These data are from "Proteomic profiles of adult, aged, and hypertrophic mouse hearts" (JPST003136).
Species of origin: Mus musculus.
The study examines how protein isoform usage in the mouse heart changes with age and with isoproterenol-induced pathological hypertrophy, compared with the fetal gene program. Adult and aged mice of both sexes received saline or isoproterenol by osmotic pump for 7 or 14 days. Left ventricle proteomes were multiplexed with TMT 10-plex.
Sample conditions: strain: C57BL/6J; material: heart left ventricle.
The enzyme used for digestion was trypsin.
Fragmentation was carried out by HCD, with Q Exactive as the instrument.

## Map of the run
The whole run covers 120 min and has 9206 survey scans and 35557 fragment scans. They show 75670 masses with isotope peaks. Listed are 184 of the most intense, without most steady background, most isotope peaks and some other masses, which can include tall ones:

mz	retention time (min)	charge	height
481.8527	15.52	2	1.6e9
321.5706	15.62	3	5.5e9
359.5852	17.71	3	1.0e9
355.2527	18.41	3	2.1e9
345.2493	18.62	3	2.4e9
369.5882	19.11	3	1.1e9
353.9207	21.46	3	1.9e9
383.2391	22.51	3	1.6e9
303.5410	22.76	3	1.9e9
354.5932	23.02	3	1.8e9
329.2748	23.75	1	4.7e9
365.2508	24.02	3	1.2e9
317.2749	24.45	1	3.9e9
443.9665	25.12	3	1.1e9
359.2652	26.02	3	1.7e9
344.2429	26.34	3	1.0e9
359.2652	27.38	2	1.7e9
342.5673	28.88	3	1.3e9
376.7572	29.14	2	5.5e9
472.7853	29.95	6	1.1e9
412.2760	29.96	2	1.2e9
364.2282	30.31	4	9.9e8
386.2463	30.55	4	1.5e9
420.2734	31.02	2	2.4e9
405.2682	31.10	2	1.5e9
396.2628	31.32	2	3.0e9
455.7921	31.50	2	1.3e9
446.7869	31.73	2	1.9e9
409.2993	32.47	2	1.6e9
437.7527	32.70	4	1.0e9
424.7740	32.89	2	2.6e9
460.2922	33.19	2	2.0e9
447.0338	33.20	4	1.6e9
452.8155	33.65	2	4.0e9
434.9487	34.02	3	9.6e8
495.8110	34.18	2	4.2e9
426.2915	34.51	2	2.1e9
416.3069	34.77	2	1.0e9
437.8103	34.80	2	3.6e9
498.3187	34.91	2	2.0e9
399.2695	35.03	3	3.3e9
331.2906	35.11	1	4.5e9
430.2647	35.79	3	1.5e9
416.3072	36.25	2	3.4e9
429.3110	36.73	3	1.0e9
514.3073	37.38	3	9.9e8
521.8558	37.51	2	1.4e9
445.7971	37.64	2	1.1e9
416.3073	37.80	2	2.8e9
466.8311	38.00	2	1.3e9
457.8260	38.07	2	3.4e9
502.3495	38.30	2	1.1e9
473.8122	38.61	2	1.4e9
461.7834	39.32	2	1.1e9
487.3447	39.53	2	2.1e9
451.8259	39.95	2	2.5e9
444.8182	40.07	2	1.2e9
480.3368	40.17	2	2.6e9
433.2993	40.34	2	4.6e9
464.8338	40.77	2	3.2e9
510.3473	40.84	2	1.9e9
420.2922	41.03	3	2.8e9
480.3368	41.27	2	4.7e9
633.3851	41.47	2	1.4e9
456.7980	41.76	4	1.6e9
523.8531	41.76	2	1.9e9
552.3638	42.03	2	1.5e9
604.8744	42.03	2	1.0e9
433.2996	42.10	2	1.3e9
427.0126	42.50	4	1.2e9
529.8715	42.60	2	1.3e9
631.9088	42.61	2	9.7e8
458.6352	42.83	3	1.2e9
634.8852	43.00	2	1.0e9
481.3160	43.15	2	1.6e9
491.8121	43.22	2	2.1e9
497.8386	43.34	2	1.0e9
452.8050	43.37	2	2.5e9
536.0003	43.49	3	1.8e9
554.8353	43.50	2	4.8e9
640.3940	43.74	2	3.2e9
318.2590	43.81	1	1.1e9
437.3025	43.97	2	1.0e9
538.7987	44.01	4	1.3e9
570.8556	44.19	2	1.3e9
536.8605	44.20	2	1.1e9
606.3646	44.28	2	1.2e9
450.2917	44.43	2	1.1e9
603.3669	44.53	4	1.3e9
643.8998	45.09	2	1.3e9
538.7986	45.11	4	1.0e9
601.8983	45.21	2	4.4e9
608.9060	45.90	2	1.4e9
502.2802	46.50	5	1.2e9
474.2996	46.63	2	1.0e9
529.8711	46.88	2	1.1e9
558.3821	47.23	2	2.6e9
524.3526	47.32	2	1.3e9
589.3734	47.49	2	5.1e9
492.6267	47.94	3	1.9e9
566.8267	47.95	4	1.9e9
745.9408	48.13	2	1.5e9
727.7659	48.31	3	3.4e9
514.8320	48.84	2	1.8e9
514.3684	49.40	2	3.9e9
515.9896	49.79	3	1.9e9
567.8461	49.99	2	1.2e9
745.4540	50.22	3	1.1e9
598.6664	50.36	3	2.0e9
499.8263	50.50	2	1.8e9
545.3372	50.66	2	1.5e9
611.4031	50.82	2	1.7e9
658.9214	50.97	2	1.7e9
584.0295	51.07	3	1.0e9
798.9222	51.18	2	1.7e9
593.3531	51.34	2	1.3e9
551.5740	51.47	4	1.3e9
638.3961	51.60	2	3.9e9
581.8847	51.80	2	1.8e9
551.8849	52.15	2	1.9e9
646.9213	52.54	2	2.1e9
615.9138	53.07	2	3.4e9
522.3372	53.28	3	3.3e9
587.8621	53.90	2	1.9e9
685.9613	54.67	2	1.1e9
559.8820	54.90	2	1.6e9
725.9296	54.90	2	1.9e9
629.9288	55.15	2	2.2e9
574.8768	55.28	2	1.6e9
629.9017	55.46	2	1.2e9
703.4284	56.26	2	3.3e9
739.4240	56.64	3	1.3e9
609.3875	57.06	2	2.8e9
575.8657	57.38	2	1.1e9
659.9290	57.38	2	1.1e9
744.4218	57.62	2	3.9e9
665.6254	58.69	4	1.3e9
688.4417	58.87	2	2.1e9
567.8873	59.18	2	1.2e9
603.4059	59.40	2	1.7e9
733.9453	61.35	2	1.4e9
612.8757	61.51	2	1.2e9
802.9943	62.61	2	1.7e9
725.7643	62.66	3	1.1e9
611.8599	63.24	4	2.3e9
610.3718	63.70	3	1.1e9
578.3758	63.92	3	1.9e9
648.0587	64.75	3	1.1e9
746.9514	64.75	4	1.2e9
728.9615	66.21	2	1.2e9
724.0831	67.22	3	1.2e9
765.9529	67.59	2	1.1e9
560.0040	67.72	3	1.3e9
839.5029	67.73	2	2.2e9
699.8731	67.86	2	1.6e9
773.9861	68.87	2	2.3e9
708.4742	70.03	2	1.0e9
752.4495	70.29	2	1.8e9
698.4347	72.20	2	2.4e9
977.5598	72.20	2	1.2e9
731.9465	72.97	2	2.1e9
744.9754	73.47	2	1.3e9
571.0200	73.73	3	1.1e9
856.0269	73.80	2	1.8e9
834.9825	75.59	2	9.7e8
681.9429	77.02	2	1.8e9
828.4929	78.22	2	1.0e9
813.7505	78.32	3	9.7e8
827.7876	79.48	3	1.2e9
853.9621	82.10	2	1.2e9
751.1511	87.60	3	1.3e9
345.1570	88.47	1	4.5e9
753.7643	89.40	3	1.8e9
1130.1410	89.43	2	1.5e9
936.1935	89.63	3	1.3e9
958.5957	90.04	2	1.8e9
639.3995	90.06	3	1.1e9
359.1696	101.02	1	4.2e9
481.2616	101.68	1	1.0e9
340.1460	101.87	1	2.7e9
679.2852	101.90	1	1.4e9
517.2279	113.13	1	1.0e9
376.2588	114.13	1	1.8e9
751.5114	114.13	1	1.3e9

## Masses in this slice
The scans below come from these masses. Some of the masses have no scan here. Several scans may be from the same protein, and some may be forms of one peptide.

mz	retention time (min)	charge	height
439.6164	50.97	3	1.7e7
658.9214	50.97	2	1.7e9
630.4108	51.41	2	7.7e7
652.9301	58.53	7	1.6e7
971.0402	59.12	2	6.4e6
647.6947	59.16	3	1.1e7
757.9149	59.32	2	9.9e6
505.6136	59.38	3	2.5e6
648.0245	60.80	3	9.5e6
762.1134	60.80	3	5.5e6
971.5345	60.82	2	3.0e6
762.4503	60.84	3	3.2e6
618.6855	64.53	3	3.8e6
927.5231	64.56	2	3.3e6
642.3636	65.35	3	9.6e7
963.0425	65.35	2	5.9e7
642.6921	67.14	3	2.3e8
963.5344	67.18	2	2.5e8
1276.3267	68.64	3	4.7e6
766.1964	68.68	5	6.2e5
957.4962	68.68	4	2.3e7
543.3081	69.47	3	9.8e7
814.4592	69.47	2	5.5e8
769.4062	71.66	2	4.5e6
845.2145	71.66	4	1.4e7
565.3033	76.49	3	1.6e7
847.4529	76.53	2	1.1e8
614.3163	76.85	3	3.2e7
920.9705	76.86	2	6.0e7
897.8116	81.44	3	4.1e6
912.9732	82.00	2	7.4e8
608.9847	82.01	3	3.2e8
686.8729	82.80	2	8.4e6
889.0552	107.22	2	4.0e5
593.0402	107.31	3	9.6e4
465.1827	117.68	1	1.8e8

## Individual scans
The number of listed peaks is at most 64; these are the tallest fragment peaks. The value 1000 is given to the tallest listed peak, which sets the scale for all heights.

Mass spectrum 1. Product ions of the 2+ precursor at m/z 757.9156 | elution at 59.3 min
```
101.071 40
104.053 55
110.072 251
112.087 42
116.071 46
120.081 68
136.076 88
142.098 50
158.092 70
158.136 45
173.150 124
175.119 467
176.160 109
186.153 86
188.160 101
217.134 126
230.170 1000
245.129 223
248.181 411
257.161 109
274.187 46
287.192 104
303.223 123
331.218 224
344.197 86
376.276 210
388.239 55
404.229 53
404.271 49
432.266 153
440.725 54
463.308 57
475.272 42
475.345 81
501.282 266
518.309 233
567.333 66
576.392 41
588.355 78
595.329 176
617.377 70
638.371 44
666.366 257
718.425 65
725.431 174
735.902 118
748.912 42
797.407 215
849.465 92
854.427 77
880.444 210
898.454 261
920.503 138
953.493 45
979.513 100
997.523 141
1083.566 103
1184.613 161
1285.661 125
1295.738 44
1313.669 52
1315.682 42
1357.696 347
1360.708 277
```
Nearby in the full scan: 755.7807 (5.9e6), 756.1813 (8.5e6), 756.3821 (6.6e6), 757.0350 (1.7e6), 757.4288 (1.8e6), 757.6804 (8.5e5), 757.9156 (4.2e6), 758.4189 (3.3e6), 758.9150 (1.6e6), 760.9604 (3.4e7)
Leading candidate: [+229.1629]-TTYAMTVPFVR
Est. probability: 99%
From: Trifunctional enzyme subunit alpha, mitochondrial (Hadha, Q8BMS1)
Fragment matches: {"y1": 175.119, "y2": 274.187, "y4": 518.309, "y5": 617.377, "y6": 718.425, "y7": 849.465, "y8": 920.503, "y9": 1083.566, "y10": 1184.613, "b1": 331.218, "b2": 432.266, "b3": 595.329, "b4": 666.366, "b5": 797.407, "b6": 898.454, "b7": 997.523, "y1-NH3": 158.092, "y2-NH3": 257.161, "y3-NH3": 404.229, "y4-NH3": 501.282, "b6-H2O": 880.444, "b7-H2O": 979.513, "a1": 303.223, "a2": 404.271, "a3": 567.333, "a4": 638.371, "p-H2O²⁺": 748.912, "int. PF-CO": 217.134, "int. PF": 245.129, "int. VPF": 344.197, "imm(M)": 104.053, "imm(R-NH3)": 112.087, "imm(F)": 120.081, "imm(Y)": 136.076, "cleaved tag": 230.170}

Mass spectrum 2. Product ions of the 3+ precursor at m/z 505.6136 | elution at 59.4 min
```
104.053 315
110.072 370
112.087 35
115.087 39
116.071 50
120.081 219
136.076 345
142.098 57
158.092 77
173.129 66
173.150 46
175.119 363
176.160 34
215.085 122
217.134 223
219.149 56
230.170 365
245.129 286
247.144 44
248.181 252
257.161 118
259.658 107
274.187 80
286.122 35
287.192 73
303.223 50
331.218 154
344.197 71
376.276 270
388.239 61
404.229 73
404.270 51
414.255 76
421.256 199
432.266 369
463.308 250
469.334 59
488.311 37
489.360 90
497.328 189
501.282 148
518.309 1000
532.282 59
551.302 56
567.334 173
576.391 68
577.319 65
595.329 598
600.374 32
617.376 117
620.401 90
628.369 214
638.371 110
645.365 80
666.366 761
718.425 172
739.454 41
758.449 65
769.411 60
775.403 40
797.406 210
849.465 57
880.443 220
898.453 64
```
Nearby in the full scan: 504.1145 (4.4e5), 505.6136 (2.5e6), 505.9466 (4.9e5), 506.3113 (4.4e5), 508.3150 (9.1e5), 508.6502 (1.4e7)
The same neutral mass as scan 1, at another charge and at about the same time. The peaks in common include that scan's b5, b6, y1, y2, y4, y5, y6 and y7.
Leading candidate: [+229.1629]-TTYAMTVPFVR
Est. probability: 99%
From: Trifunctional enzyme subunit alpha, mitochondrial (Hadha, Q8BMS1)
Fragment matches: {"y1": 175.119, "y2": 274.187, "y3": 421.256, "y4": 518.309, "y4²⁺": 259.658, "y5": 617.376, "y6": 718.425, "y7": 849.465, "b1": 331.218, "b2": 432.266, "b3": 595.329, "b4": 666.366, "b5": 797.406, "b6": 898.453, "y1-NH3": 158.092, "y2-NH3": 257.161, "y3-NH3": 404.229, "y4-NH3": 501.282, "b2-H2O": 414.255, "b3-H2O": 577.319, "b6-H2O": 880.443, "a1": 303.223, "a2": 404.270, "a3": 567.334, "a4": 638.371, "a5": 769.411, "int. PF-CO": 217.134, "int. FV-CO": 219.149, "int. PF": 245.129, "int. FV": 247.144, "int. VPF": 344.197, "imm(M)": 104.053, "imm(R-NH3)": 112.087, "imm(F)": 120.081, "imm(Y)": 136.076, "cleaved tag": 230.170}

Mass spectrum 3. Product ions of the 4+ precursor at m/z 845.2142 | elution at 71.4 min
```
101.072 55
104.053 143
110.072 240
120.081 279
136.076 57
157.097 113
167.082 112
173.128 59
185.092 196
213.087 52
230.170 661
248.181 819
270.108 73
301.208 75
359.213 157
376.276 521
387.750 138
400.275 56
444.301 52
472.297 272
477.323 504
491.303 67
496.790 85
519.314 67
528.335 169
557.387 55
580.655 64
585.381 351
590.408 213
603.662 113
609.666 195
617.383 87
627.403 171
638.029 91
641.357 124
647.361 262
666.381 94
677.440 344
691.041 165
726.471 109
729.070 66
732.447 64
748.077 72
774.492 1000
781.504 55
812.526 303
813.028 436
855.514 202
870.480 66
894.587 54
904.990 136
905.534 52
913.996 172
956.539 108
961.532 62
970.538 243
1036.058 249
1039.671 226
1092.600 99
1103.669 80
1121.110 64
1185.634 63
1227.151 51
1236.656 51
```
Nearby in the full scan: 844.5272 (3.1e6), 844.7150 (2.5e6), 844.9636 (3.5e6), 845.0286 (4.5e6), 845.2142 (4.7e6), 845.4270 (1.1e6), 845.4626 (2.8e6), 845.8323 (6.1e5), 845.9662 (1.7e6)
Leading candidate: unassigned

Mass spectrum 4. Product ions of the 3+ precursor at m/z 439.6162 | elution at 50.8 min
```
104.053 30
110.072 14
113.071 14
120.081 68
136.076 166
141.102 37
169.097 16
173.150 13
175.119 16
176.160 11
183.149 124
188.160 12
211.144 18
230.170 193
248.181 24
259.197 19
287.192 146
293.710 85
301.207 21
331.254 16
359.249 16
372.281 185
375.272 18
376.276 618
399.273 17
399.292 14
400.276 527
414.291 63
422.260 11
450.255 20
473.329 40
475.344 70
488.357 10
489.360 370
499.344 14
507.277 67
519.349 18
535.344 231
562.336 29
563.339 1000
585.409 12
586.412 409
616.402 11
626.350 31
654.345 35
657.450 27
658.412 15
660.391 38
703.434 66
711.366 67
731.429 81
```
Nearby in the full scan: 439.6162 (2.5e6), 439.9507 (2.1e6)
Leading candidate: [+229.1629]-GLYPAPLK[+229.1629]
Est. probability: 99%
From: Trifunctional enzyme subunit alpha, mitochondrial (Hadha, Q8BMS1)
Fragment matches: {"y1": 376.276, "y2": 489.360, "y3": 586.412, "y3²⁺": 293.710, "y4": 657.450, "b1": 287.192, "b2": 400.276, "b3": 563.339, "b4": 660.391, "b5": 731.429, "y1-NH3": 359.249, "a1": 259.197, "a2": 372.281, "a3": 535.344, "a5": 703.434, "int. PA-CO": 141.102, "int. PA": 169.097, "int. PL-CO": 183.149, "int. PL": 211.144, "imm(Y)": 136.076, "cleaved tag": 230.170}

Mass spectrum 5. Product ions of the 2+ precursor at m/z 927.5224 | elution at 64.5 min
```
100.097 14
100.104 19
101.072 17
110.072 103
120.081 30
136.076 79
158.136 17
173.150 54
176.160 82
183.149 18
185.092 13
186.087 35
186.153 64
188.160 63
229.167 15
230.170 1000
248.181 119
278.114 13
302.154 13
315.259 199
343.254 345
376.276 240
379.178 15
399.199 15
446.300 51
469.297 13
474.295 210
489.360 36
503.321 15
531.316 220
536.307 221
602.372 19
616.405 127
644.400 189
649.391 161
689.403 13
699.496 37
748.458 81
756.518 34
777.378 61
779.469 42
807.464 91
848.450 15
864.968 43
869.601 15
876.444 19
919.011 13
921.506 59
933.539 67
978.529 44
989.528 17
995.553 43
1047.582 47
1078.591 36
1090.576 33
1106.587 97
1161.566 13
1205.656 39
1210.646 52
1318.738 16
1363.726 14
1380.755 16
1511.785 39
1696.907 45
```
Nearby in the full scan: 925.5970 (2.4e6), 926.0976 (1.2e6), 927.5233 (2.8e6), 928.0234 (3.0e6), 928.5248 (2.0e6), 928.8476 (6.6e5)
Leading candidate: [+229.1629]-LMGLYNGQVLC[+57.0215]K[+229.1629]
Est. probability: 99%
From: Trifunctional enzyme subunit alpha, mitochondrial (Hadha, Q8BMS1)
Fragment matches: {"y1": 376.276, "y2": 536.307, "y3": 649.391, "y4": 748.458, "y6": 933.539, "y7": 1047.582, "y8": 1210.646, "y10": 1380.755, "y11": 1511.785, "b1": 343.254, "b2": 474.295, "b3": 531.316, "b4": 644.400, "b5": 807.464, "b6": 921.506, "b7": 978.529, "b8": 1106.587, "b9": 1205.656, "b10": 1318.738, "y10-NH3": 1363.726, "a1": 315.259, "a2": 446.300, "a3": 503.321, "a4": 616.405, "a5": 779.469, "a8": 1078.591, "p-NH3²⁺": 919.011, "int. GQ": 186.087, "int. YN": 278.114, "int. MGL": 302.154, "int. NGQV": 399.199, "imm(Q)": 101.072, "imm(Y)": 136.076, "cleaved tag": 230.170}

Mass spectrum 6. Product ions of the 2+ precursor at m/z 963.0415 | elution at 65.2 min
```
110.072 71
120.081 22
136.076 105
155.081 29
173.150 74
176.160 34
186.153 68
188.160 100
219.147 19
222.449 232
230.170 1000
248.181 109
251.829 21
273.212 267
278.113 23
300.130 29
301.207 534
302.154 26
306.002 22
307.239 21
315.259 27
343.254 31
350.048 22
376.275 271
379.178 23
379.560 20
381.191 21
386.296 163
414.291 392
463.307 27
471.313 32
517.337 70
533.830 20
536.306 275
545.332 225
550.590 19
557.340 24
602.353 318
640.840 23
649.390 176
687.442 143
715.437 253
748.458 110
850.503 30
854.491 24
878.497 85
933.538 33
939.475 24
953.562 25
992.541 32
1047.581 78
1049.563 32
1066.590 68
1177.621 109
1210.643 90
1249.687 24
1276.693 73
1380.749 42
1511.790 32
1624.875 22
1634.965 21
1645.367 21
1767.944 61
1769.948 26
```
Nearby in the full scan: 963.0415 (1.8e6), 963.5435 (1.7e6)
Relative to scan 5, this peptide measures about 71.04 Da heavier. The peaks in common include that scan's y2, y3, y4, y6, y7, y8, y10 and y11. Shifted by that mass: that scan's b1 to 414.291 (b2 here), b2 to 545.332 (b3 here), b3 to 602.353 (b4 here), b4 to 715.437 (b5 here), b5 to 878.497 (b6 here).
Leading candidate: [+229.1629]-ALMGLYNGQVLC[+57.0215]K[+229.1629]
Est. probability: 99%
From: Trifunctional enzyme subunit alpha, mitochondrial (Hadha, Q8BMS1)
Fragment matches: {"y1": 376.275, "y2": 536.306, "y3": 649.390, "y4": 748.458, "y6": 933.538, "y7": 1047.581, "y8": 1210.643, "y10": 1380.749, "y11": 1511.790, "y12": 1624.875, "b1": 301.207, "b2": 414.291, "b3": 545.332, "b4": 602.353, "b5": 715.437, "b6": 878.497, "b7": 992.541, "b8": 1049.563, "b9": 1177.621, "b10": 1276.693, "a1": 273.212, "a2": 386.296, "a3": 517.337, "a5": 687.442, "a6": 850.503, "int. YN": 278.113, "int. NGQ": 300.130, "int. LMG": 302.154, "imm(Y)": 136.076, "cleaved tag": 230.170}

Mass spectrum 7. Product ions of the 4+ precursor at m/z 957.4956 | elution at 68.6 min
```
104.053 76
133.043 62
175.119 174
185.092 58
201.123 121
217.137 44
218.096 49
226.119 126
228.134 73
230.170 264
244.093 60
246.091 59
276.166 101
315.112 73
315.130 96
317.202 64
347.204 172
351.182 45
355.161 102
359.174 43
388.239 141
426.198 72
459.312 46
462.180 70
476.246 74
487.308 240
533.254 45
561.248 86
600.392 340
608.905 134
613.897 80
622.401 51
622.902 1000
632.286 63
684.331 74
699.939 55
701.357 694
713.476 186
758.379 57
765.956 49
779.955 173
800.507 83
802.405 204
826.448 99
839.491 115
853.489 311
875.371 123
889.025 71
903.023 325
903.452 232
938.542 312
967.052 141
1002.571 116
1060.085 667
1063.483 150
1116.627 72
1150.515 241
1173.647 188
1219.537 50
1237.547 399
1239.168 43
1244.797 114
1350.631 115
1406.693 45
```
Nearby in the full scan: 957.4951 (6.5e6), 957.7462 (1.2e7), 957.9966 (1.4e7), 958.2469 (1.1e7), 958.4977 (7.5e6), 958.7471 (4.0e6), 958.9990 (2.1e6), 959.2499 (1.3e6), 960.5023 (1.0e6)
Leading candidate: [+229.1629]-SAVLISSK[+229.1629]PGC[+57.0215]FVAGADINMLSSC[+57.0215]TTPQEATR
Est. probability: 99%
From: Trifunctional enzyme subunit alpha, mitochondrial (Hadha, Q8BMS1)
Fragment matches: {"y1": 175.119, "y2": 276.166, "y3": 347.204, "y4": 476.246, "y6": 701.357, "y6²⁺": 351.182, "y7": 802.405, "y8": 903.452, "y9": 1063.483, "y10": 1150.515, "y11": 1237.547, "y12": 1350.631, "b1": 317.202, "b2": 388.239, "b3": 487.308, "b4": 600.392, "b5": 713.476, "b6": 800.507, "b8": 1244.797, "b8²⁺": 622.902, "b10²⁺": 699.939, "b11²⁺": 779.955, "b12²⁺": 853.489, "b13²⁺": 903.023, "b14²⁺": 938.542, "b15²⁺": 967.052, "b16²⁺": 1002.571, "b17²⁺": 1060.085, "b18²⁺": 1116.627, "b19²⁺": 1173.647, "b20²⁺": 1239.168, "y6-NH3": 684.331, "y11-H2O": 1219.537, "b8-H2O²⁺": 613.897, "a3": 459.312, "int. IS": 201.123, "int. NM-CO": 218.096, "int. PQ": 226.119, "int. IN": 228.134, "int. GAD": 244.093, "int. NM": 246.091, "int. PGC[+57.0215]": 315.112, "int. AGAD": 315.130, "int. PQE": 355.161, "int. INM": 359.174, "int. PQEA": 426.198, "int. PGC[+57.0215]F": 462.180, "int. PGC[+57.0215]FV": 561.248, "int. PGC[+57.0215]FVA": 632.286, "imm(M)": 104.053, "imm(C(cam))": 133.043, "cleaved tag": 230.170}

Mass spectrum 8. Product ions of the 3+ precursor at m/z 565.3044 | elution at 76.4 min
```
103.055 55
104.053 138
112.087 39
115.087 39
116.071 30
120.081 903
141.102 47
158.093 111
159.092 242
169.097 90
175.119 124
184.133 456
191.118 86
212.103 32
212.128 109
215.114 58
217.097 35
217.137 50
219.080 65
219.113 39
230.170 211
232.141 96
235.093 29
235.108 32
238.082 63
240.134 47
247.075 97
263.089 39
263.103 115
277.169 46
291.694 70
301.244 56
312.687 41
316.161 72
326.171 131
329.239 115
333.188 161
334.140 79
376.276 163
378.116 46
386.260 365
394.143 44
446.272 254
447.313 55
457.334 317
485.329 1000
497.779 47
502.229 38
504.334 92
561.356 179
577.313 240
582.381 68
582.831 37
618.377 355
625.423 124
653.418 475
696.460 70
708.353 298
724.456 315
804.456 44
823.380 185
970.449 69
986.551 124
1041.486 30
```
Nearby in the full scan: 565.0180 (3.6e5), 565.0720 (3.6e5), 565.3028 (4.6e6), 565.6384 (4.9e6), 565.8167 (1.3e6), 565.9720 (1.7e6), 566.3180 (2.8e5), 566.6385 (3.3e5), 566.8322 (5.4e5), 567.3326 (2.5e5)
Leading candidate: [+229.1629]-VGVPAAFDMMLTGR
Est. probability: 99%
From: Trifunctional enzyme subunit alpha, mitochondrial (Hadha, Q8BMS1)
Fragment matches: {"y1": 175.119, "y2": 232.141, "y3": 333.188, "y4": 446.272, "y5": 577.313, "y6": 708.353, "y7": 823.380, "y8": 970.449, "y9": 1041.486, "b1": 329.239, "b2": 386.260, "b3": 485.329, "b4": 582.381, "b5": 653.418, "b6": 724.456, "b8": 986.551, "y1-NH3": 158.093, "y2-NH3": 215.114, "y3-NH3": 316.161, "a1": 301.244, "a3": 457.334, "a5": 625.423, "a6": 696.460, "int. PA-CO": 141.102, "int. PA": 169.097, "int. AF-CO": 191.118, "int. DM-CO": 219.080, "int. AF": 219.113, "int. MM-CO": 235.093, "int. FD-CO": 235.108, "int. PAA": 240.134, "int. DM": 247.075, "int. MM": 263.089, "int. FD": 263.103, "int. AFD": 334.140, "int. DMM": 378.116, "int. FDM": 394.143, "int. PAAFD": 502.229, "imm(M)": 104.053, "imm(R-NH3)": 112.087, "imm(F)": 120.081, "cleaved tag": 230.170}

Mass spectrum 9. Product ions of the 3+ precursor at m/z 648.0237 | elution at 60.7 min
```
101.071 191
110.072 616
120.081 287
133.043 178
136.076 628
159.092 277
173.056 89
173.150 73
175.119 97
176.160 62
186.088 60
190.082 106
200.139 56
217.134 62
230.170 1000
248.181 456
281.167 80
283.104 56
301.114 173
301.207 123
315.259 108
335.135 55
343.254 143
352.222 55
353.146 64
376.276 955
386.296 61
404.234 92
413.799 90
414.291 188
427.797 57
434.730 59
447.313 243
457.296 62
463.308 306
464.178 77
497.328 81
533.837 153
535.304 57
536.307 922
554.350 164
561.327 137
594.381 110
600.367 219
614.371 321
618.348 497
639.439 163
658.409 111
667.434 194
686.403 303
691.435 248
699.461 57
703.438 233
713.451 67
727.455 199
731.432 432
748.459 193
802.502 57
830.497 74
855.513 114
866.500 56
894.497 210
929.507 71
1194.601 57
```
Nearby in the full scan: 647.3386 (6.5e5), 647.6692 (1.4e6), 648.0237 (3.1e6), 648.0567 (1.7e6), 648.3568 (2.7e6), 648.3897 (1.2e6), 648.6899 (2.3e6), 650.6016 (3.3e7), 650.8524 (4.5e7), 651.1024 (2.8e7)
Compared with scan 6, the neutral mass is about 16.98 Da heavier. Recurring here: that scan's b1, b2, y1, y2 and y4. Shifted by that mass: that scan's b9 to 1194.601.
Leading candidate: [+229.1629]-ALM[+15.9949]GLYN[+0.9840]GQVLC[+57.0215]K[+229.1629]
Est. probability: 90%
Alternative assignments: [+229.1629]-ALM[+15.9949]GLYNGQ[+0.9840]VLC[+57.0215]K[+229.1629], 5%
From: Trifunctional enzyme subunit alpha, mitochondrial (Hadha, Q8BMS1)
Fragment matches under the best match: {"y1": 376.276, "y2": 536.307, "y4": 748.459, "b1": 301.207, "b2": 414.291, "b3": 561.327, "b4": 618.348, "b5": 731.432, "b6": 894.497, "b9": 1194.601, "b3-CH4SO": 497.328, "b4-CH4SO": 554.350, "b5-CH4SO": 667.434, "b6-CH4SO": 830.497, "a2": 386.296, "a5": 703.438, "a6": 866.500, "int. N[+0.9840]GQ": 301.114, "int. YN[+0.9840]GQ": 464.178, "imm(Q)": 101.071, "imm(C(cam))": 133.043, "imm(Y)": 136.076, "cleaved tag": 230.170}

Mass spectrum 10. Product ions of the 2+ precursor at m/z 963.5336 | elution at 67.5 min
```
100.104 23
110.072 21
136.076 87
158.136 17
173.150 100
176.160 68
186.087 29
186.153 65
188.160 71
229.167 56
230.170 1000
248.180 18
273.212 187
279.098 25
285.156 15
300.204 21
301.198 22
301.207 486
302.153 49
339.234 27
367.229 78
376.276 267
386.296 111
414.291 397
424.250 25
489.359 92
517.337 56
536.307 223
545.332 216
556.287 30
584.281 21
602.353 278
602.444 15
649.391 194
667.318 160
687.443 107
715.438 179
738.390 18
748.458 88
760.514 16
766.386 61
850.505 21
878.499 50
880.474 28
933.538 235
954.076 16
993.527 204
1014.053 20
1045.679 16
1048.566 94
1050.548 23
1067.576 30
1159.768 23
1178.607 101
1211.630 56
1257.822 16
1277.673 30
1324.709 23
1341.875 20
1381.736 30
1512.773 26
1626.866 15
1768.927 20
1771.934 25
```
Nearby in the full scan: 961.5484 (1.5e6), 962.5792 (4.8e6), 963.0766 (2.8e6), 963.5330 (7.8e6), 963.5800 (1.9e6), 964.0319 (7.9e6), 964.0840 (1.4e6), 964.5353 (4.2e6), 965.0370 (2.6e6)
Against scan 6, the neutral mass is about 0.98 Da heavier. Shared peaks include that scan's b4, b5, b6, y1, y2, y3, y4 and y6. Moved by the same mass: that scan's b7 to 993.527, b8 to 1050.548, b9 to 1178.607, b10 to 1277.673, y7 to 1048.566.
Leading candidate: [+229.1629]-ALMGLYN[+0.9840]GQVLC[+57.0215]K[+229.1629]
Est. probability: 99%
From: Trifunctional enzyme subunit alpha, mitochondrial (Hadha, Q8BMS1)
Fragment matches: {"y1": 376.276, "y2": 536.307, "y3": 649.391, "y4": 748.458, "y6": 933.538, "y7": 1048.566, "y8": 1211.630, "y9": 1324.709, "y10": 1381.736, "y11": 1512.773, "b1": 301.207, "b2": 414.291, "b3": 545.332, "b4": 602.353, "b5": 715.438, "b6": 878.499, "b7": 993.527, "b8": 1050.548, "b9": 1178.607, "b10": 1277.673, "a1": 273.212, "a2": 386.296, "a3": 517.337, "a5": 687.443, "a6": 850.505, "int. GQ": 186.087, "int. YN[+0.9840]": 279.098, "int. GQV": 285.156, "int. LMG": 302.153, "imm(Y)": 136.076, "cleaved tag": 230.170}

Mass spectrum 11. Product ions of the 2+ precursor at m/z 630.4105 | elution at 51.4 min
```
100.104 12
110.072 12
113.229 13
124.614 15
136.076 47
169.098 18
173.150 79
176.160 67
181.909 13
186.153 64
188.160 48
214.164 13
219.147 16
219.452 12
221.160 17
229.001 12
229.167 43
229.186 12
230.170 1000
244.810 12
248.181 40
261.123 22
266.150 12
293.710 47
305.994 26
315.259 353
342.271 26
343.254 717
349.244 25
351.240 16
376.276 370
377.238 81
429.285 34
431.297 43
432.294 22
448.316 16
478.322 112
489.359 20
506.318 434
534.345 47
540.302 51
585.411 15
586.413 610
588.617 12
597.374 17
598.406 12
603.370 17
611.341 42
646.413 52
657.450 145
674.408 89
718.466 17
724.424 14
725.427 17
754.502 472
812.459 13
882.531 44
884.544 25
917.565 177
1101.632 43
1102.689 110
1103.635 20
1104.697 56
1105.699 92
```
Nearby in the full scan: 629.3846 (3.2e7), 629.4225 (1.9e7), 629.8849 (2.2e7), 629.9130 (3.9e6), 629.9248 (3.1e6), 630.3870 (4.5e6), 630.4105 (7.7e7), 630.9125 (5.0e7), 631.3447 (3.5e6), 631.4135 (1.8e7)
Against scan 4, the neutral mass is about 57.02 Da lighter. Recurring here: that scan's y1, y2, y3 and y4. Shifted by that mass: that scan's b2 to 343.254 (b1 here), b3 to 506.318 (b2 here), b4 to 603.370 (b3 here), b5 to 674.408 (b4 here).
Leading candidate: [+229.1629]-LYPAPLK[+229.1629]
Est. probability: 99%
From: Trifunctional enzyme subunit alpha, mitochondrial (Hadha, Q8BMS1)
Fragment matches: {"y1": 376.276, "y2": 489.359, "y3": 586.413, "y4": 657.450, "y5": 754.502, "y6": 917.565, "b1": 343.254, "b2": 506.318, "b3": 603.370, "b4": 674.408, "b6": 884.544, "a1": 315.259, "a2": 478.322, "a4": 646.413, "int. PA": 169.098, "int. YP": 261.123, "int. PAP": 266.150, "imm(Y)": 136.076, "cleaved tag": 230.170}

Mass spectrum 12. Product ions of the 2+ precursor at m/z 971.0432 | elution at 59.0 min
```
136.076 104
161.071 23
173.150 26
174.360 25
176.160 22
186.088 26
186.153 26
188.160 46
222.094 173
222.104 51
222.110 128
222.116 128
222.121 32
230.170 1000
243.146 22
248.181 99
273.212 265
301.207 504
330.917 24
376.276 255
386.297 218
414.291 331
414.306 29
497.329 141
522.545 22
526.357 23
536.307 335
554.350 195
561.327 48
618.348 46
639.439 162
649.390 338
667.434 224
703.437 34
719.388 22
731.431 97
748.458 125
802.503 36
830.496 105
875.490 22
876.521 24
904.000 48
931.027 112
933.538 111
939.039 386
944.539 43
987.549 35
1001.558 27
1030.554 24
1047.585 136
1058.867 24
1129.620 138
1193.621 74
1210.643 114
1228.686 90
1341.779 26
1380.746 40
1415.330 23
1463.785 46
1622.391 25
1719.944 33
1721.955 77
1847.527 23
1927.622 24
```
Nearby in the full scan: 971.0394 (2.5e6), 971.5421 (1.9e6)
Compared with scan 9, this peptide measures about 0.98 Da lighter. Shared peaks include scan 9's b1, b2, b3, b4, b5, y1, y2 and y4. Moved by the same mass: that scan's b9 to 1193.621.
Leading candidate: [+229.1629]-ALM[+15.9949]GLYNGQVLC[+57.0215]K[+229.1629]
Est. probability: 99%
From: Trifunctional enzyme subunit alpha, mitochondrial (Hadha, Q8BMS1)
Fragment matches: {"y1": 376.276, "y2": 536.307, "y3": 649.390, "y4": 748.458, "y5": 876.521, "y6": 933.538, "y7": 1047.585, "y8": 1210.643, "y10": 1380.746, "b1": 301.207, "b2": 414.291, "b3": 561.327, "b4": 618.348, "b5": 731.431, "b9": 1193.621, "y7-NH3": 1030.554, "y11-CH4SO": 1463.785, "b3-CH4SO": 497.329, "b4-CH4SO": 554.350, "b5-CH4SO": 667.434, "b6-CH4SO": 830.496, "b7-CH4SO": 944.539, "b8-CH4SO": 1001.558, "b9-CH4SO": 1129.620, "b10-CH4SO": 1228.686, "b11-CH4SO": 1341.779, "a1": 273.212, "a2": 386.297, "a5": 703.437, "p-CH4SO²⁺": 939.039, "int. GQ": 186.088, "imm(Y)": 136.076, "cleaved tag": 230.170}

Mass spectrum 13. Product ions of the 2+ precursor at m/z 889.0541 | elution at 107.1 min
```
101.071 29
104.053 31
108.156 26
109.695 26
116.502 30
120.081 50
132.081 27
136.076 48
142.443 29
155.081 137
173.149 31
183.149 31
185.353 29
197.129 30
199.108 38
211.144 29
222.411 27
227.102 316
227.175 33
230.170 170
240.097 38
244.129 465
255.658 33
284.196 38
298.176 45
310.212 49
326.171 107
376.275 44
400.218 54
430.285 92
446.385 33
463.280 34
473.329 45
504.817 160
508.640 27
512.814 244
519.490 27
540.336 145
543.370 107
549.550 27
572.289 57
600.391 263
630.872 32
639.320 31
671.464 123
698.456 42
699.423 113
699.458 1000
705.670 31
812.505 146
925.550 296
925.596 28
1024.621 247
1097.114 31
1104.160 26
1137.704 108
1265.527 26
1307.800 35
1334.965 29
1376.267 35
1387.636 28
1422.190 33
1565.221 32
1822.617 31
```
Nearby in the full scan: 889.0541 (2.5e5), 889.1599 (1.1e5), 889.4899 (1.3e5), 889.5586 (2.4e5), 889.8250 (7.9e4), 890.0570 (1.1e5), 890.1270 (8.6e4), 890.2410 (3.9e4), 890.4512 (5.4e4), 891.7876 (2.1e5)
Leading candidate: [+229.1629]-TVLGVPEVLLGILPGA
Est. probability: 99%
From: Trifunctional enzyme subunit alpha, mitochondrial (Hadha, Q8BMS1)
Fragment matches: {"y3": 244.129, "b2": 430.285, "b3": 543.370, "b4": 600.391, "b5": 699.458, "b7": 925.550, "b8": 1024.621, "b9": 1137.704, "b11": 1307.800, "a5": 671.464, "int. PG": 155.081, "int. LP-CO": 183.149, "int. VP": 197.129, "int. PE-CO": 199.108, "int. LP": 211.144, "int. PE": 227.102, "int. LL": 227.175, "int. LLG": 284.196, "int. VPE": 326.171, "cleaved tag": 230.170}

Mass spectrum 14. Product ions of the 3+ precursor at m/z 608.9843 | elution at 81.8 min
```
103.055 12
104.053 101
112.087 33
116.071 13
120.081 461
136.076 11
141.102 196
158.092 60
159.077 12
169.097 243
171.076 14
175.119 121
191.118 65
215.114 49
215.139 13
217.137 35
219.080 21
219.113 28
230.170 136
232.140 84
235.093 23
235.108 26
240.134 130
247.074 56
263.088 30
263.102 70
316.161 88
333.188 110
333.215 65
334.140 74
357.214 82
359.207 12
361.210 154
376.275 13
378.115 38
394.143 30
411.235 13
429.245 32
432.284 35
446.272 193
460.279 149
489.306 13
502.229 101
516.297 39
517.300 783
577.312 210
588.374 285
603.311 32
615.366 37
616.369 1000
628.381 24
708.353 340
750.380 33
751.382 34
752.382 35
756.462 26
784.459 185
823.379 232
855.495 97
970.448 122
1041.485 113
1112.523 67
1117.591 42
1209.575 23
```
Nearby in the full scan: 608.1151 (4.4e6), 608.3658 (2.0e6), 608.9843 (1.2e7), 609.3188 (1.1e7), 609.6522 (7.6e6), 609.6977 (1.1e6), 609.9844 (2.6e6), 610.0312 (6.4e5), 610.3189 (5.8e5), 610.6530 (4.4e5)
Against scan 8, the neutral mass is about 131.04 Da heavier. Shared peaks include that scan's y2, y3, y4, y5, y6, y7, y8 and y9. Moved by the same mass: scan 8's b1 to 460.279 (b2 here), b2 to 517.300 (b3 here), b3 to 616.369 (b4 here), b5 to 784.459 (b6 here), b6 to 855.495 (b7 here).
Leading candidate: [+229.1629]-MVGVPAAFDMMLTGR
Est. probability: 99%
From: Trifunctional enzyme subunit alpha, mitochondrial (Hadha, Q8BMS1)
Fragment matches: {"y1": 175.119, "y2": 232.140, "y3": 333.188, "y4": 446.272, "y5": 577.312, "y6": 708.353, "y7": 823.379, "y8": 970.448, "y9": 1041.485, "y10": 1112.523, "y11": 1209.575, "b1": 361.210, "b2": 460.279, "b3": 517.300, "b4": 616.369, "b6": 784.459, "b7": 855.495, "b9": 1117.591, "y1-NH3": 158.092, "y2-NH3": 215.114, "y3-NH3": 316.161, "y4-NH3": 429.245, "a1": 333.215, "a2": 432.284, "a3": 489.306, "a4": 588.374, "a6": 756.462, "p-NH3³⁺": 603.311, "int. PA-CO": 141.102, "int. TG": 159.077, "int. PA": 169.097, "int. AF-CO": 191.118, "int. LT": 215.139, "int. DM-CO": 219.080, "int. AF": 219.113, "int. MM-CO": 235.093, "int. FD-CO": 235.108, "int. PAA": 240.134, "int. DM": 247.074, "int. MM": 263.088, "int. FD": 263.102, "int. AFD": 334.140, "int. DMM": 378.115, "int. FDM": 394.143, "int. PAAFD": 502.229, "imm(M)": 104.053, "imm(R-NH3)": 112.087, "imm(F)": 120.081, "cleaved tag": 230.170}

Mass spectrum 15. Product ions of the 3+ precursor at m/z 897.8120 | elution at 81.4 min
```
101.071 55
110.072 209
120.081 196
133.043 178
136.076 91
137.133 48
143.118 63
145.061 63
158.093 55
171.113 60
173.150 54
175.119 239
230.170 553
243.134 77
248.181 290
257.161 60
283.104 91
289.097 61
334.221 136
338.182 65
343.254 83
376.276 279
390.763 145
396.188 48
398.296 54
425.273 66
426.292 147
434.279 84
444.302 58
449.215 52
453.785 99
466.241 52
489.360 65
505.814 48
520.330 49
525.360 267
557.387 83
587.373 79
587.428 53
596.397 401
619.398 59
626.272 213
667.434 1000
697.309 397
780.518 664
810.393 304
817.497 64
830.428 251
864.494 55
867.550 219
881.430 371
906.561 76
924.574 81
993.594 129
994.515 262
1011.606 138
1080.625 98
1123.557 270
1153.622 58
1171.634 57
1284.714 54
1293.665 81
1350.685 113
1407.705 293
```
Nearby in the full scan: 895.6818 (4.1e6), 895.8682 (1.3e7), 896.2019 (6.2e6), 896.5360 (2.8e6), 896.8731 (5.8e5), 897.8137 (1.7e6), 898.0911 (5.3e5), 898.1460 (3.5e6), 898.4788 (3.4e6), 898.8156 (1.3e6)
Leading candidate: [+229.1629]-PVVAAISGSC[+57.0215]LGGGLELAIAC[+57.0215]QYR
Est. probability: 99%
From: Trifunctional enzyme subunit alpha, mitochondrial (Hadha, Q8BMS1)
Fragment matches: {"y1": 175.119, "y2": 338.182, "y3": 466.241, "y4": 626.272, "y5": 697.309, "y6": 810.393, "y7": 881.430, "y8": 994.515, "y9": 1123.557, "y11": 1293.665, "y12": 1350.685, "y13": 1407.705, "b2": 426.292, "b3": 525.360, "b4": 596.397, "b5": 667.434, "b6": 780.518, "b7": 867.550, "b8": 924.574, "b9": 1011.606, "b10": 1171.634, "b11": 1284.714, "y1-NH3": 158.093, "y3-NH3": 449.215, "b8-H2O": 906.561, "b9-H2O": 993.594, "b10-H2O": 1153.622, "a2": 398.296, "int. VA-CO": 143.118, "int. SG": 145.061, "int. VA": 171.113, "int. LE": 243.134, "int. C[+57.0215]Q": 289.097, "imm(Q)": 101.071, "imm(C(cam))": 133.043, "imm(Y)": 136.076, "cleaved tag": 230.170}

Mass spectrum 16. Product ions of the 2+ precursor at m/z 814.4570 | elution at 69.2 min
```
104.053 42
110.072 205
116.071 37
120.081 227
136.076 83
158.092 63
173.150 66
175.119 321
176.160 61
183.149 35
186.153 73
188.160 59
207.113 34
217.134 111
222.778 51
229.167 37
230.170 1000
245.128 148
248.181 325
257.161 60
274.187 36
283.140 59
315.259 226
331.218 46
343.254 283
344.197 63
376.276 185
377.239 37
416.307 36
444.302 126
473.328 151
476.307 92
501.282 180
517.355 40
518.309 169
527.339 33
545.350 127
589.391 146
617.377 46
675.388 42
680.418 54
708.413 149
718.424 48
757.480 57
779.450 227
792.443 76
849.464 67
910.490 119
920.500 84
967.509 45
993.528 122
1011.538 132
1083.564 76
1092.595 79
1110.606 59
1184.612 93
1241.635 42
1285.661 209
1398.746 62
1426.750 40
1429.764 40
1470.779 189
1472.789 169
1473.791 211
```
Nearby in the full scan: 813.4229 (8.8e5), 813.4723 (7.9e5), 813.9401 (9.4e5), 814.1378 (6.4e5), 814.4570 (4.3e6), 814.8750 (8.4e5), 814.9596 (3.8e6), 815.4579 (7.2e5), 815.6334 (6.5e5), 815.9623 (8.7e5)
Relative to scan 2, this peptide measures about 113.08 Da heavier. Recurring here: that scan's y1, y2, y4, y5, y6 and y7. Shifted by that mass: that scan's b1 to 444.302 (b2 here), b2 to 545.350 (b3 here), b3 to 708.413 (b4 here), b4 to 779.450 (b5 here), b5 to 910.490 (b6 here).
Leading candidate: [+229.1629]-LTTYAMTVPFVR
Est. probability: 99%
From: Trifunctional enzyme subunit alpha, mitochondrial (Hadha, Q8BMS1)
Fragment matches: {"y1": 175.119, "y2": 274.187, "y4": 518.309, "y5": 617.377, "y6": 718.424, "y7": 849.464, "y8": 920.500, "y9": 1083.564, "y10": 1184.612, "y11": 1285.661, "b1": 343.254, "b2": 444.302, "b3": 545.350, "b4": 708.413, "b5": 779.450, "b6": 910.490, "b7": 1011.538, "b8": 1110.606, "y1-NH3": 158.092, "y2-NH3": 257.161, "y4-NH3": 501.282, "b3-H2O": 527.339, "b7-H2O": 993.528, "b8-H2O": 1092.595, "a1": 315.259, "a2": 416.307, "a3": 517.355, "a4": 680.418, "int. PF-CO": 217.134, "int. PF": 245.128, "int. VPF": 344.197, "imm(M)": 104.053, "imm(F)": 120.081, "imm(Y)": 136.076, "cleaved tag": 230.170}

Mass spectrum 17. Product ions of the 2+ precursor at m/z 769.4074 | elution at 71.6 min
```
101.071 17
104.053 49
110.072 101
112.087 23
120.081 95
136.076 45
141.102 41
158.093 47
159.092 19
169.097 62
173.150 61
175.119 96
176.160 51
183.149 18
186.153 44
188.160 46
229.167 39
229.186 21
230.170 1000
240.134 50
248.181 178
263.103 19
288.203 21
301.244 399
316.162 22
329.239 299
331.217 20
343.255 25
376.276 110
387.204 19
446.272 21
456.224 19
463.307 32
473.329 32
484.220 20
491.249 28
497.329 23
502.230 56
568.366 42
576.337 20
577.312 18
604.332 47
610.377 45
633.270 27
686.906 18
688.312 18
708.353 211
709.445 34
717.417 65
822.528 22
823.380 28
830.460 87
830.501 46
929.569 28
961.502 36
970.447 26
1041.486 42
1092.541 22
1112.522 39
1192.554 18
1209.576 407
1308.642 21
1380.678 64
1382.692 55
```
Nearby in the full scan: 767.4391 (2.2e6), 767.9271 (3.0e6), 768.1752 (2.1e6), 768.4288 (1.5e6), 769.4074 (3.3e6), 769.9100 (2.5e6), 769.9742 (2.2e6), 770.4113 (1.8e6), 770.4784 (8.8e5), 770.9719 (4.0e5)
Relative to scan 8, this peptide measures about 156.09 Da lighter. Shared peaks include scan 8's b1, y1, y4, y5, y6, y7, y8 and y9. Shifted by that mass: that scan's b5 to 497.329 (b3 here), b6 to 568.366 (b4 here), b8 to 830.460 (b6 here).
Leading candidate: [+229.1629]-VPAAFDMMLTGR
Est. probability: 99%
From: Trifunctional enzyme subunit alpha, mitochondrial (Hadha, Q8BMS1)
Fragment matches: {"y1": 175.119, "y4": 446.272, "y5": 577.312, "y6": 708.353, "y7": 823.380, "y8": 970.447, "y9": 1041.486, "y10": 1112.522, "y11": 1209.576, "b1": 329.239, "b3": 497.329, "b4": 568.366, "b6": 830.460, "b7": 961.502, "b8": 1092.541, "y1-NH3": 158.093, "y3-NH3": 316.162, "y11-NH3": 1192.554, "a1": 301.244, "int. PA-CO": 141.102, "int. PA": 169.097, "int. PAA": 240.134, "int. FD": 263.103, "int. PAAF": 387.204, "int. PAAFD": 502.230, "int. PAAFDM": 633.270, "imm(M)": 104.053, "imm(R-NH3)": 112.087, "imm(F)": 120.081, "cleaved tag": 230.170}

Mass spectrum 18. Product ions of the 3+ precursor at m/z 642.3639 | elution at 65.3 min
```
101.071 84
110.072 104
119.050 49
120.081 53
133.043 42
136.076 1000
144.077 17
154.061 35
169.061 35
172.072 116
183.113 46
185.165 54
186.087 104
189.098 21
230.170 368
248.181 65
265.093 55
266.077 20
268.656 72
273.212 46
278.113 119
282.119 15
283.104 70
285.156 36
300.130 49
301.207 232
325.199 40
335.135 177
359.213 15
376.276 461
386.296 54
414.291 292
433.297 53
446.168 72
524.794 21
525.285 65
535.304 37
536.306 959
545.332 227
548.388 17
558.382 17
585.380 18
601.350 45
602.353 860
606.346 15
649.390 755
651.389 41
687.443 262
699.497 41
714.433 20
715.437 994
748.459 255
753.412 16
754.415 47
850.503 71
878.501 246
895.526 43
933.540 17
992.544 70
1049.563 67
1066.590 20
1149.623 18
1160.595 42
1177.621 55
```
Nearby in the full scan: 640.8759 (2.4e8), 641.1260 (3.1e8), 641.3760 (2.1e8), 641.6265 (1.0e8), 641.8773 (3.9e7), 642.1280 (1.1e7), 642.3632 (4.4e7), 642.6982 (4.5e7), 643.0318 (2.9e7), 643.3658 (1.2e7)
The same neutral mass as scan 6, at another charge and at about the same time. The peaks in common include that scan's b7, b8, b9, y1, y2, y3, y4 and y6.
Leading candidate: [+229.1629]-ALMGLYNGQVLC[+57.0215]K[+229.1629]
Est. probability: 99%
From: Trifunctional enzyme subunit alpha, mitochondrial (Hadha, Q8BMS1)
Fragment matches: {"y1": 376.276, "y2": 536.306, "y2²⁺": 268.656, "y3": 649.390, "y3²⁺": 325.199, "y4": 748.459, "y6": 933.540, "b1": 301.207, "b2": 414.291, "b3": 545.332, "b4": 602.353, "b5": 715.437, "b6": 878.501, "b7": 992.544, "b8": 1049.563, "b9": 1177.621, "b9-NH3": 1160.595, "a1": 273.212, "a2": 386.296, "a5": 687.443, "a6": 850.503, "a9": 1149.623, "int. NG-CO": 144.077, "int. NG": 172.072, "int. GQ": 186.087, "int. YN": 278.113, "int. GQV": 285.156, "int. NGQ": 300.130, "int. YNG": 335.135, "imm(Q)": 101.071, "imm(C(cam))": 133.043, "imm(Y)": 136.076, "cleaved tag": 230.170}

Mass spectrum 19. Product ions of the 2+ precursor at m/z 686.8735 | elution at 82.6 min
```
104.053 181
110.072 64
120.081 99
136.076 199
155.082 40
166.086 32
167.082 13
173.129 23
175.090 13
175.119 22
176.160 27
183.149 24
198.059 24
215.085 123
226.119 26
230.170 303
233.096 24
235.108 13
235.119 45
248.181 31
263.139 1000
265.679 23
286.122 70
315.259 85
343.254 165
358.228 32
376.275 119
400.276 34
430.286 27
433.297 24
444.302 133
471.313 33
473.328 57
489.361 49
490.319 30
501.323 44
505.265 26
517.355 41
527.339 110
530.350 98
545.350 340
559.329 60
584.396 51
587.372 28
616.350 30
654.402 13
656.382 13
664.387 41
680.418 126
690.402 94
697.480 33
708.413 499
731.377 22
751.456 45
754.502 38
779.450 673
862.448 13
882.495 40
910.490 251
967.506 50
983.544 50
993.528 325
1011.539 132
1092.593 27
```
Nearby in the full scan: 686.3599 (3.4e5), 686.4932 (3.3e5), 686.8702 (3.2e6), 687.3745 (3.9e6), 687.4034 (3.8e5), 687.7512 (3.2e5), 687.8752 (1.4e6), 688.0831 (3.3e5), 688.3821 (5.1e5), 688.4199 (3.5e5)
Relative to scan 16, the neutral mass is about 255.17 Da lighter. Recurring here: that scan's b1, b2, b3, b4, b5, b6 and b7. Shifted by that mass: scan 16's y4 to 263.139 (y2 here).
Leading candidate: [+229.1629]-LTTYAMTVPF
Est. probability: 99%
From: Trifunctional enzyme subunit alpha, mitochondrial (Hadha, Q8BMS1)
Fragment matches: {"y1": 166.086, "y2": 263.139, "b1": 343.254, "b2": 444.302, "b3": 545.350, "b4": 708.413, "b5": 779.450, "b6": 910.490, "b7": 1011.539, "b3-H2O": 527.339, "b4-H2O": 690.402, "b7-H2O": 993.528, "b8-H2O": 1092.593, "a1": 315.259, "a3": 517.355, "a4": 680.418, "a5": 751.456, "a6": 882.495, "a7": 983.544, "int. MT-H2O": 215.085, "int. MT": 233.096, "int. YA": 235.108, "imm(M)": 104.053, "imm(F)": 120.081, "imm(Y)": 136.076, "cleaved tag": 230.170}

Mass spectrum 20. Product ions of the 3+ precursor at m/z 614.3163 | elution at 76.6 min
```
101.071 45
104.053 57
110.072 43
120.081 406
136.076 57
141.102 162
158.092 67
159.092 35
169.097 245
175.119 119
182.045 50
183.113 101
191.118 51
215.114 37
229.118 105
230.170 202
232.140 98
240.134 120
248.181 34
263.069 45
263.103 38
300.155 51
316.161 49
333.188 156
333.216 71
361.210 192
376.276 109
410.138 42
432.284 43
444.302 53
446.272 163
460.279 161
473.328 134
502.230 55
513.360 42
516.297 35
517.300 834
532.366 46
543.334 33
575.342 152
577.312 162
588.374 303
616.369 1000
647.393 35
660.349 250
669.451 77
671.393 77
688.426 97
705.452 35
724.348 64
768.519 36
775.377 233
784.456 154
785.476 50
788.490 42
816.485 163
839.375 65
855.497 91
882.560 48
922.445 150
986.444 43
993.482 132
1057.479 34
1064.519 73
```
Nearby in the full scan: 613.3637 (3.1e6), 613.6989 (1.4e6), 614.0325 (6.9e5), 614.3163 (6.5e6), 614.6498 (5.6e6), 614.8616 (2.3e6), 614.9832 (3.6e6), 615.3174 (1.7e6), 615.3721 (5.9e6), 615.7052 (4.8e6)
Relative to scan 14, this peptide measures about 16.00 Da heavier. The peaks in common include that scan's b4, b6, b7, y1, y2, y3, y4 and y5. Moved by the same mass: that scan's y6 to 724.348, y7 to 839.375, y8 to 986.444, y9 to 1057.479.
Leading candidate: [+229.1629]-MVGVPAAFDM[+15.9949]MLTGR
Est. probability: 95%
From: Trifunctional enzyme subunit alpha, mitochondrial (Hadha, Q8BMS1)
Fragment matches: {"y1": 175.119, "y2": 232.140, "y3": 333.188, "y4": 446.272, "y5": 577.312, "y6": 724.348, "y7": 839.375, "y8": 986.444, "y9": 1057.479, "b1": 361.210, "b2": 460.279, "b3": 517.300, "b4": 616.369, "b6": 784.456, "b7": 855.497, "y1-NH3": 158.092, "y2-NH3": 215.114, "y3-NH3": 316.161, "y6-CH4SO": 660.349, "y7-CH4SO": 775.377, "y8-CH4SO": 922.445, "y9-CH4SO": 993.482, "y10-CH4SO": 1064.519, "a1": 333.216, "a2": 432.284, "a4": 588.374, "int. PA-CO": 141.102, "int. PA": 169.097, "int. PAA": 240.134, "int. DM[+15.9949]": 263.069, "int. FD": 263.103, "int. FDM[+15.9949]": 410.138, "int. PAAFD": 502.230, "imm(M)": 104.053, "imm(F)": 120.081, "cleaved tag": 230.170}

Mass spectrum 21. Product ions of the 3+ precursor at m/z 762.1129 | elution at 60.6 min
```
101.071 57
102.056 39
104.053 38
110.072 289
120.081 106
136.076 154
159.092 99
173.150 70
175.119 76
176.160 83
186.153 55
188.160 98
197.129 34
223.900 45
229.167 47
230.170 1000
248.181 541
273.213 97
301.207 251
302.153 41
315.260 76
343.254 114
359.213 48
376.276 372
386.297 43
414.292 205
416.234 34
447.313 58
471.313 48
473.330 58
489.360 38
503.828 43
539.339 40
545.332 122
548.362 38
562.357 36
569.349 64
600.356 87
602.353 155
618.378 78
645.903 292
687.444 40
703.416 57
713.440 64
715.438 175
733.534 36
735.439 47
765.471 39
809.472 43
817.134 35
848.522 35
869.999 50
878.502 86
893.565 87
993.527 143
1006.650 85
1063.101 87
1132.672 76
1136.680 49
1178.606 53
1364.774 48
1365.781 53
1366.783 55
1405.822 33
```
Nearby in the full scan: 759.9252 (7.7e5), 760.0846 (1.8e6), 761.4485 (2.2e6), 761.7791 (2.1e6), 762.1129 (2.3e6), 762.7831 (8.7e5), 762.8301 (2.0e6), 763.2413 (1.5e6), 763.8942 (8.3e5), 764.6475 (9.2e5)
Leading candidate: [+229.1629]-ALMGLYN[+0.9840]GQVLC[+57.0215]K[+229.1629]K[+229.1629] selected as M+1
Est. probability: 90%
From: Trifunctional enzyme subunit alpha, mitochondrial (Hadha, Q8BMS1)
Fragment matches: {"y1": 376.276, "y2": 733.534, "y3": 893.565, "y4": 1006.650, "y4²⁺": 503.828, "y7²⁺": 645.903, "y8": 1405.822, "y8²⁺": 703.416, "y11²⁺": 869.999, "b1": 301.207, "b2": 414.292, "b3": 545.332, "b4": 602.353, "b5": 715.438, "b6": 878.502, "b7": 993.527, "b9": 1178.606, "a1": 273.213, "a2": 386.297, "a5": 687.444, "int. LMG": 302.153, "imm(Q)": 101.071, "imm(M)": 104.053, "imm(Y)": 136.076, "cleaved tag": 230.170}

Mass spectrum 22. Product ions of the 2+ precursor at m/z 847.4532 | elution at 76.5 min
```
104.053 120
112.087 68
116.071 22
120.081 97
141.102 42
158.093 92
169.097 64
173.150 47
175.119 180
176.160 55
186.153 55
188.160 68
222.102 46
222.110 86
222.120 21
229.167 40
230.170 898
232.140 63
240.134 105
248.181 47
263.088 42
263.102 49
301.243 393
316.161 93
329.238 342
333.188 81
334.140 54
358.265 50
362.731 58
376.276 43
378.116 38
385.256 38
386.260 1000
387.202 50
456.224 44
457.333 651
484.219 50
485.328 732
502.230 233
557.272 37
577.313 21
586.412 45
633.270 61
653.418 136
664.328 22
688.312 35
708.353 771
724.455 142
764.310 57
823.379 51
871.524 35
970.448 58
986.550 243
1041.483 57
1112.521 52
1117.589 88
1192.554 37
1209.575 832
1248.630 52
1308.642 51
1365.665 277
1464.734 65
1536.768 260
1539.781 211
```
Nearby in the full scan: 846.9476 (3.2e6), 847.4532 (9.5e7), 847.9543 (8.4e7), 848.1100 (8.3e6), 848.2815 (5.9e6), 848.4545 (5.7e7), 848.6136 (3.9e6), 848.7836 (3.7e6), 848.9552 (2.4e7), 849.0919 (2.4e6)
The same neutral mass as scan 8, in a different charge state and at about the same time. Recurring here: that scan's y1, y2, y3, y5, y6, y7, y8 and y9.
Leading candidate: [+229.1629]-VGVPAAFDMMLTGR
Est. probability: 99%
From: Trifunctional enzyme subunit alpha, mitochondrial (Hadha, Q8BMS1)
Fragment matches: {"y1": 175.119, "y2": 232.140, "y3": 333.188, "y5": 577.313, "y6": 708.353, "y7": 823.379, "y8": 970.448, "y9": 1041.483, "y10": 1112.521, "y11": 1209.575, "y12": 1308.642, "y13": 1365.665, "b1": 329.238, "b2": 386.260, "b3": 485.328, "b5": 653.418, "b6": 724.455, "b7": 871.524, "b8": 986.550, "b9": 1117.589, "b10": 1248.630, "y1-NH3": 158.093, "y3-NH3": 316.161, "y11-NH3": 1192.554, "a1": 301.243, "a2": 358.265, "a3": 457.333, "int. PA-CO": 141.102, "int. PA": 169.097, "int. PAA": 240.134, "int. MM": 263.088, "int. FD": 263.102, "int. AFD": 334.140, "int. DMM": 378.116, "int. PAAF": 387.202, "int. PAAFD": 502.230, "int. PAAFDM": 633.270, "imm(M)": 104.053, "imm(R-NH3)": 112.087, "imm(F)": 120.081, "cleaved tag": 230.170}

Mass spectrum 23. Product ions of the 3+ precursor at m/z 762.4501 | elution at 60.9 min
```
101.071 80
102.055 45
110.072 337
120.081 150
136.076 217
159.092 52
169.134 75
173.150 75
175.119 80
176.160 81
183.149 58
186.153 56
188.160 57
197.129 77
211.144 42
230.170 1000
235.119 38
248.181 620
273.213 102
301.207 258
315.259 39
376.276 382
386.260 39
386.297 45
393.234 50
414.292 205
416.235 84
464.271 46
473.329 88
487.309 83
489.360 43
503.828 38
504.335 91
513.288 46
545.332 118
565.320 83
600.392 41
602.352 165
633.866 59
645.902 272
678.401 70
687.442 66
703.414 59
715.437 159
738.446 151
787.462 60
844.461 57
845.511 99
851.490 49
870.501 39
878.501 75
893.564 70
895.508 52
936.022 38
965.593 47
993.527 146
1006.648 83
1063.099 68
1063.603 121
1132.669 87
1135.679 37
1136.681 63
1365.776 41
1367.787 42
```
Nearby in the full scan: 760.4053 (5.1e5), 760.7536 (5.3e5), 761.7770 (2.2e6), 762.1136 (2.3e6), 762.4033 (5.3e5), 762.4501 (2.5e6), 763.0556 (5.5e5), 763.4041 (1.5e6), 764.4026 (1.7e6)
Leading candidate: [+229.1629]-ALMGLYN[+0.9840]GQVLC[+57.0215]K[+229.1629]K[+229.1629] selected as M+2
Est. probability: 90%
From: Trifunctional enzyme subunit alpha, mitochondrial (Hadha, Q8BMS1)
Fragment matches: {"y1": 376.276, "y3": 893.564, "y4": 1006.648, "y4²⁺": 503.828, "y7²⁺": 645.902, "y8²⁺": 703.414, "b1": 301.207, "b2": 414.292, "b3": 545.332, "b4": 602.352, "b5": 715.437, "b6": 878.501, "b7": 993.527, "a1": 273.213, "a2": 386.297, "a5": 687.442, "imm(Q)": 101.071, "imm(Y)": 136.076, "cleaved tag": 230.170}

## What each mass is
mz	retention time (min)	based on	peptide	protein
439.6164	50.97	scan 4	[+229.1629]-GLYPAPLK[+229.1629]	Hadha
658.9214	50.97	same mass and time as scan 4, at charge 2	[+229.1629]-GLYPAPLK[+229.1629]	Hadha
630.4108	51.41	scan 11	[+229.1629]-LYPAPLK[+229.1629]	Hadha
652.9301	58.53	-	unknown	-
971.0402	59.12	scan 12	[+229.1629]-ALM[+15.9949]GLYNGQVLC[+57.0215]K[+229.1629]	Hadha
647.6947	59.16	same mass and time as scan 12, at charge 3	[+229.1629]-ALM[+15.9949]GLYNGQVLC[+57.0215]K[+229.1629]	Hadha
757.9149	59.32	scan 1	[+229.1629]-TTYAMTVPFVR	Hadha
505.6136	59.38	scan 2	[+229.1629]-TTYAMTVPFVR	Hadha
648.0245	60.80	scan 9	[+229.1629]-ALM[+15.9949]GLYN[+0.9840]GQVLC[+57.0215]K[+229.1629] (site uncertain)	Hadha
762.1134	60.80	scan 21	[+229.1629]-ALMGLYN[+0.9840]GQVLC[+57.0215]K[+229.1629]K[+229.1629] selected as M+1	Hadha
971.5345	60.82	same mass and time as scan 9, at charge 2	[+229.1629]-ALM[+15.9949]GLYN[+0.9840]GQVLC[+57.0215]K[+229.1629] (site uncertain)	Hadha
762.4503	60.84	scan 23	[+229.1629]-ALMGLYN[+0.9840]GQVLC[+57.0215]K[+229.1629]K[+229.1629] selected as M+2	Hadha
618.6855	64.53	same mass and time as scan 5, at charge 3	[+229.1629]-LMGLYNGQVLC[+57.0215]K[+229.1629]	Hadha
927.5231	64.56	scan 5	[+229.1629]-LMGLYNGQVLC[+57.0215]K[+229.1629]	Hadha
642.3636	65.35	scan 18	[+229.1629]-ALMGLYNGQVLC[+57.0215]K[+229.1629]	Hadha
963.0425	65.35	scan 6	[+229.1629]-ALMGLYNGQVLC[+57.0215]K[+229.1629]	Hadha
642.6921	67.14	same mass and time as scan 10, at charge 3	[+229.1629]-ALMGLYN[+0.9840]GQVLC[+57.0215]K[+229.1629]	Hadha
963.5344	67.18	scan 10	[+229.1629]-ALMGLYN[+0.9840]GQVLC[+57.0215]K[+229.1629]	Hadha
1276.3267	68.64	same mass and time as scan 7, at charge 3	[+229.1629]-SAVLISSK[+229.1629]PGC[+57.0215]FVAGADINMLSSC[+57.0215]TTPQEATR	Hadha
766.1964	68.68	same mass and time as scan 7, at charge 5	[+229.1629]-SAVLISSK[+229.1629]PGC[+57.0215]FVAGADINMLSSC[+57.0215]TTPQEATR	Hadha
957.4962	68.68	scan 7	[+229.1629]-SAVLISSK[+229.1629]PGC[+57.0215]FVAGADINMLSSC[+57.0215]TTPQEATR	Hadha
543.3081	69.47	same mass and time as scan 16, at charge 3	[+229.1629]-LTTYAMTVPFVR	Hadha
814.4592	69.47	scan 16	[+229.1629]-LTTYAMTVPFVR	Hadha
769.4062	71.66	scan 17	[+229.1629]-VPAAFDMMLTGR	Hadha
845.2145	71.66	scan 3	unknown	-
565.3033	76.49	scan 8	[+229.1629]-VGVPAAFDMMLTGR	Hadha
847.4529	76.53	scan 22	[+229.1629]-VGVPAAFDMMLTGR	Hadha
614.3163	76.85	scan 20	[+229.1629]-MVGVPAAFDM[+15.9949]MLTGR	Hadha
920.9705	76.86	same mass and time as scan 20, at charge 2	[+229.1629]-MVGVPAAFDM[+15.9949]MLTGR	Hadha
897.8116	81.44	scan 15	[+229.1629]-PVVAAISGSC[+57.0215]LGGGLELAIAC[+57.0215]QYR	Hadha
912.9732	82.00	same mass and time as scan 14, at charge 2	[+229.1629]-MVGVPAAFDMMLTGR	Hadha
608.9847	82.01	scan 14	[+229.1629]-MVGVPAAFDMMLTGR	Hadha
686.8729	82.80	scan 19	[+229.1629]-LTTYAMTVPF	Hadha
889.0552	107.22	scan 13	[+229.1629]-TVLGVPEVLLGILPGA	Hadha
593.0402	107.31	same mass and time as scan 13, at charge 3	[+229.1629]-TVLGVPEVLLGILPGA	Hadha
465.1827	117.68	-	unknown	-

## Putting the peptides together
- Scans 1, 2, 4, 5, 6, 7, 8, 9, 10, 11, 12, 13, 14, 15, 16, 17, 18, 19, 20, 21, 22 and 23: 14 peptides of Trifunctional enzyme subunit alpha, mitochondrial (Hadha, Q8BMS1). These scans cover residues 87-118, 136-159, 167-182, 191-205, 268-279, 296-303 and 338-351 of its 763 residues.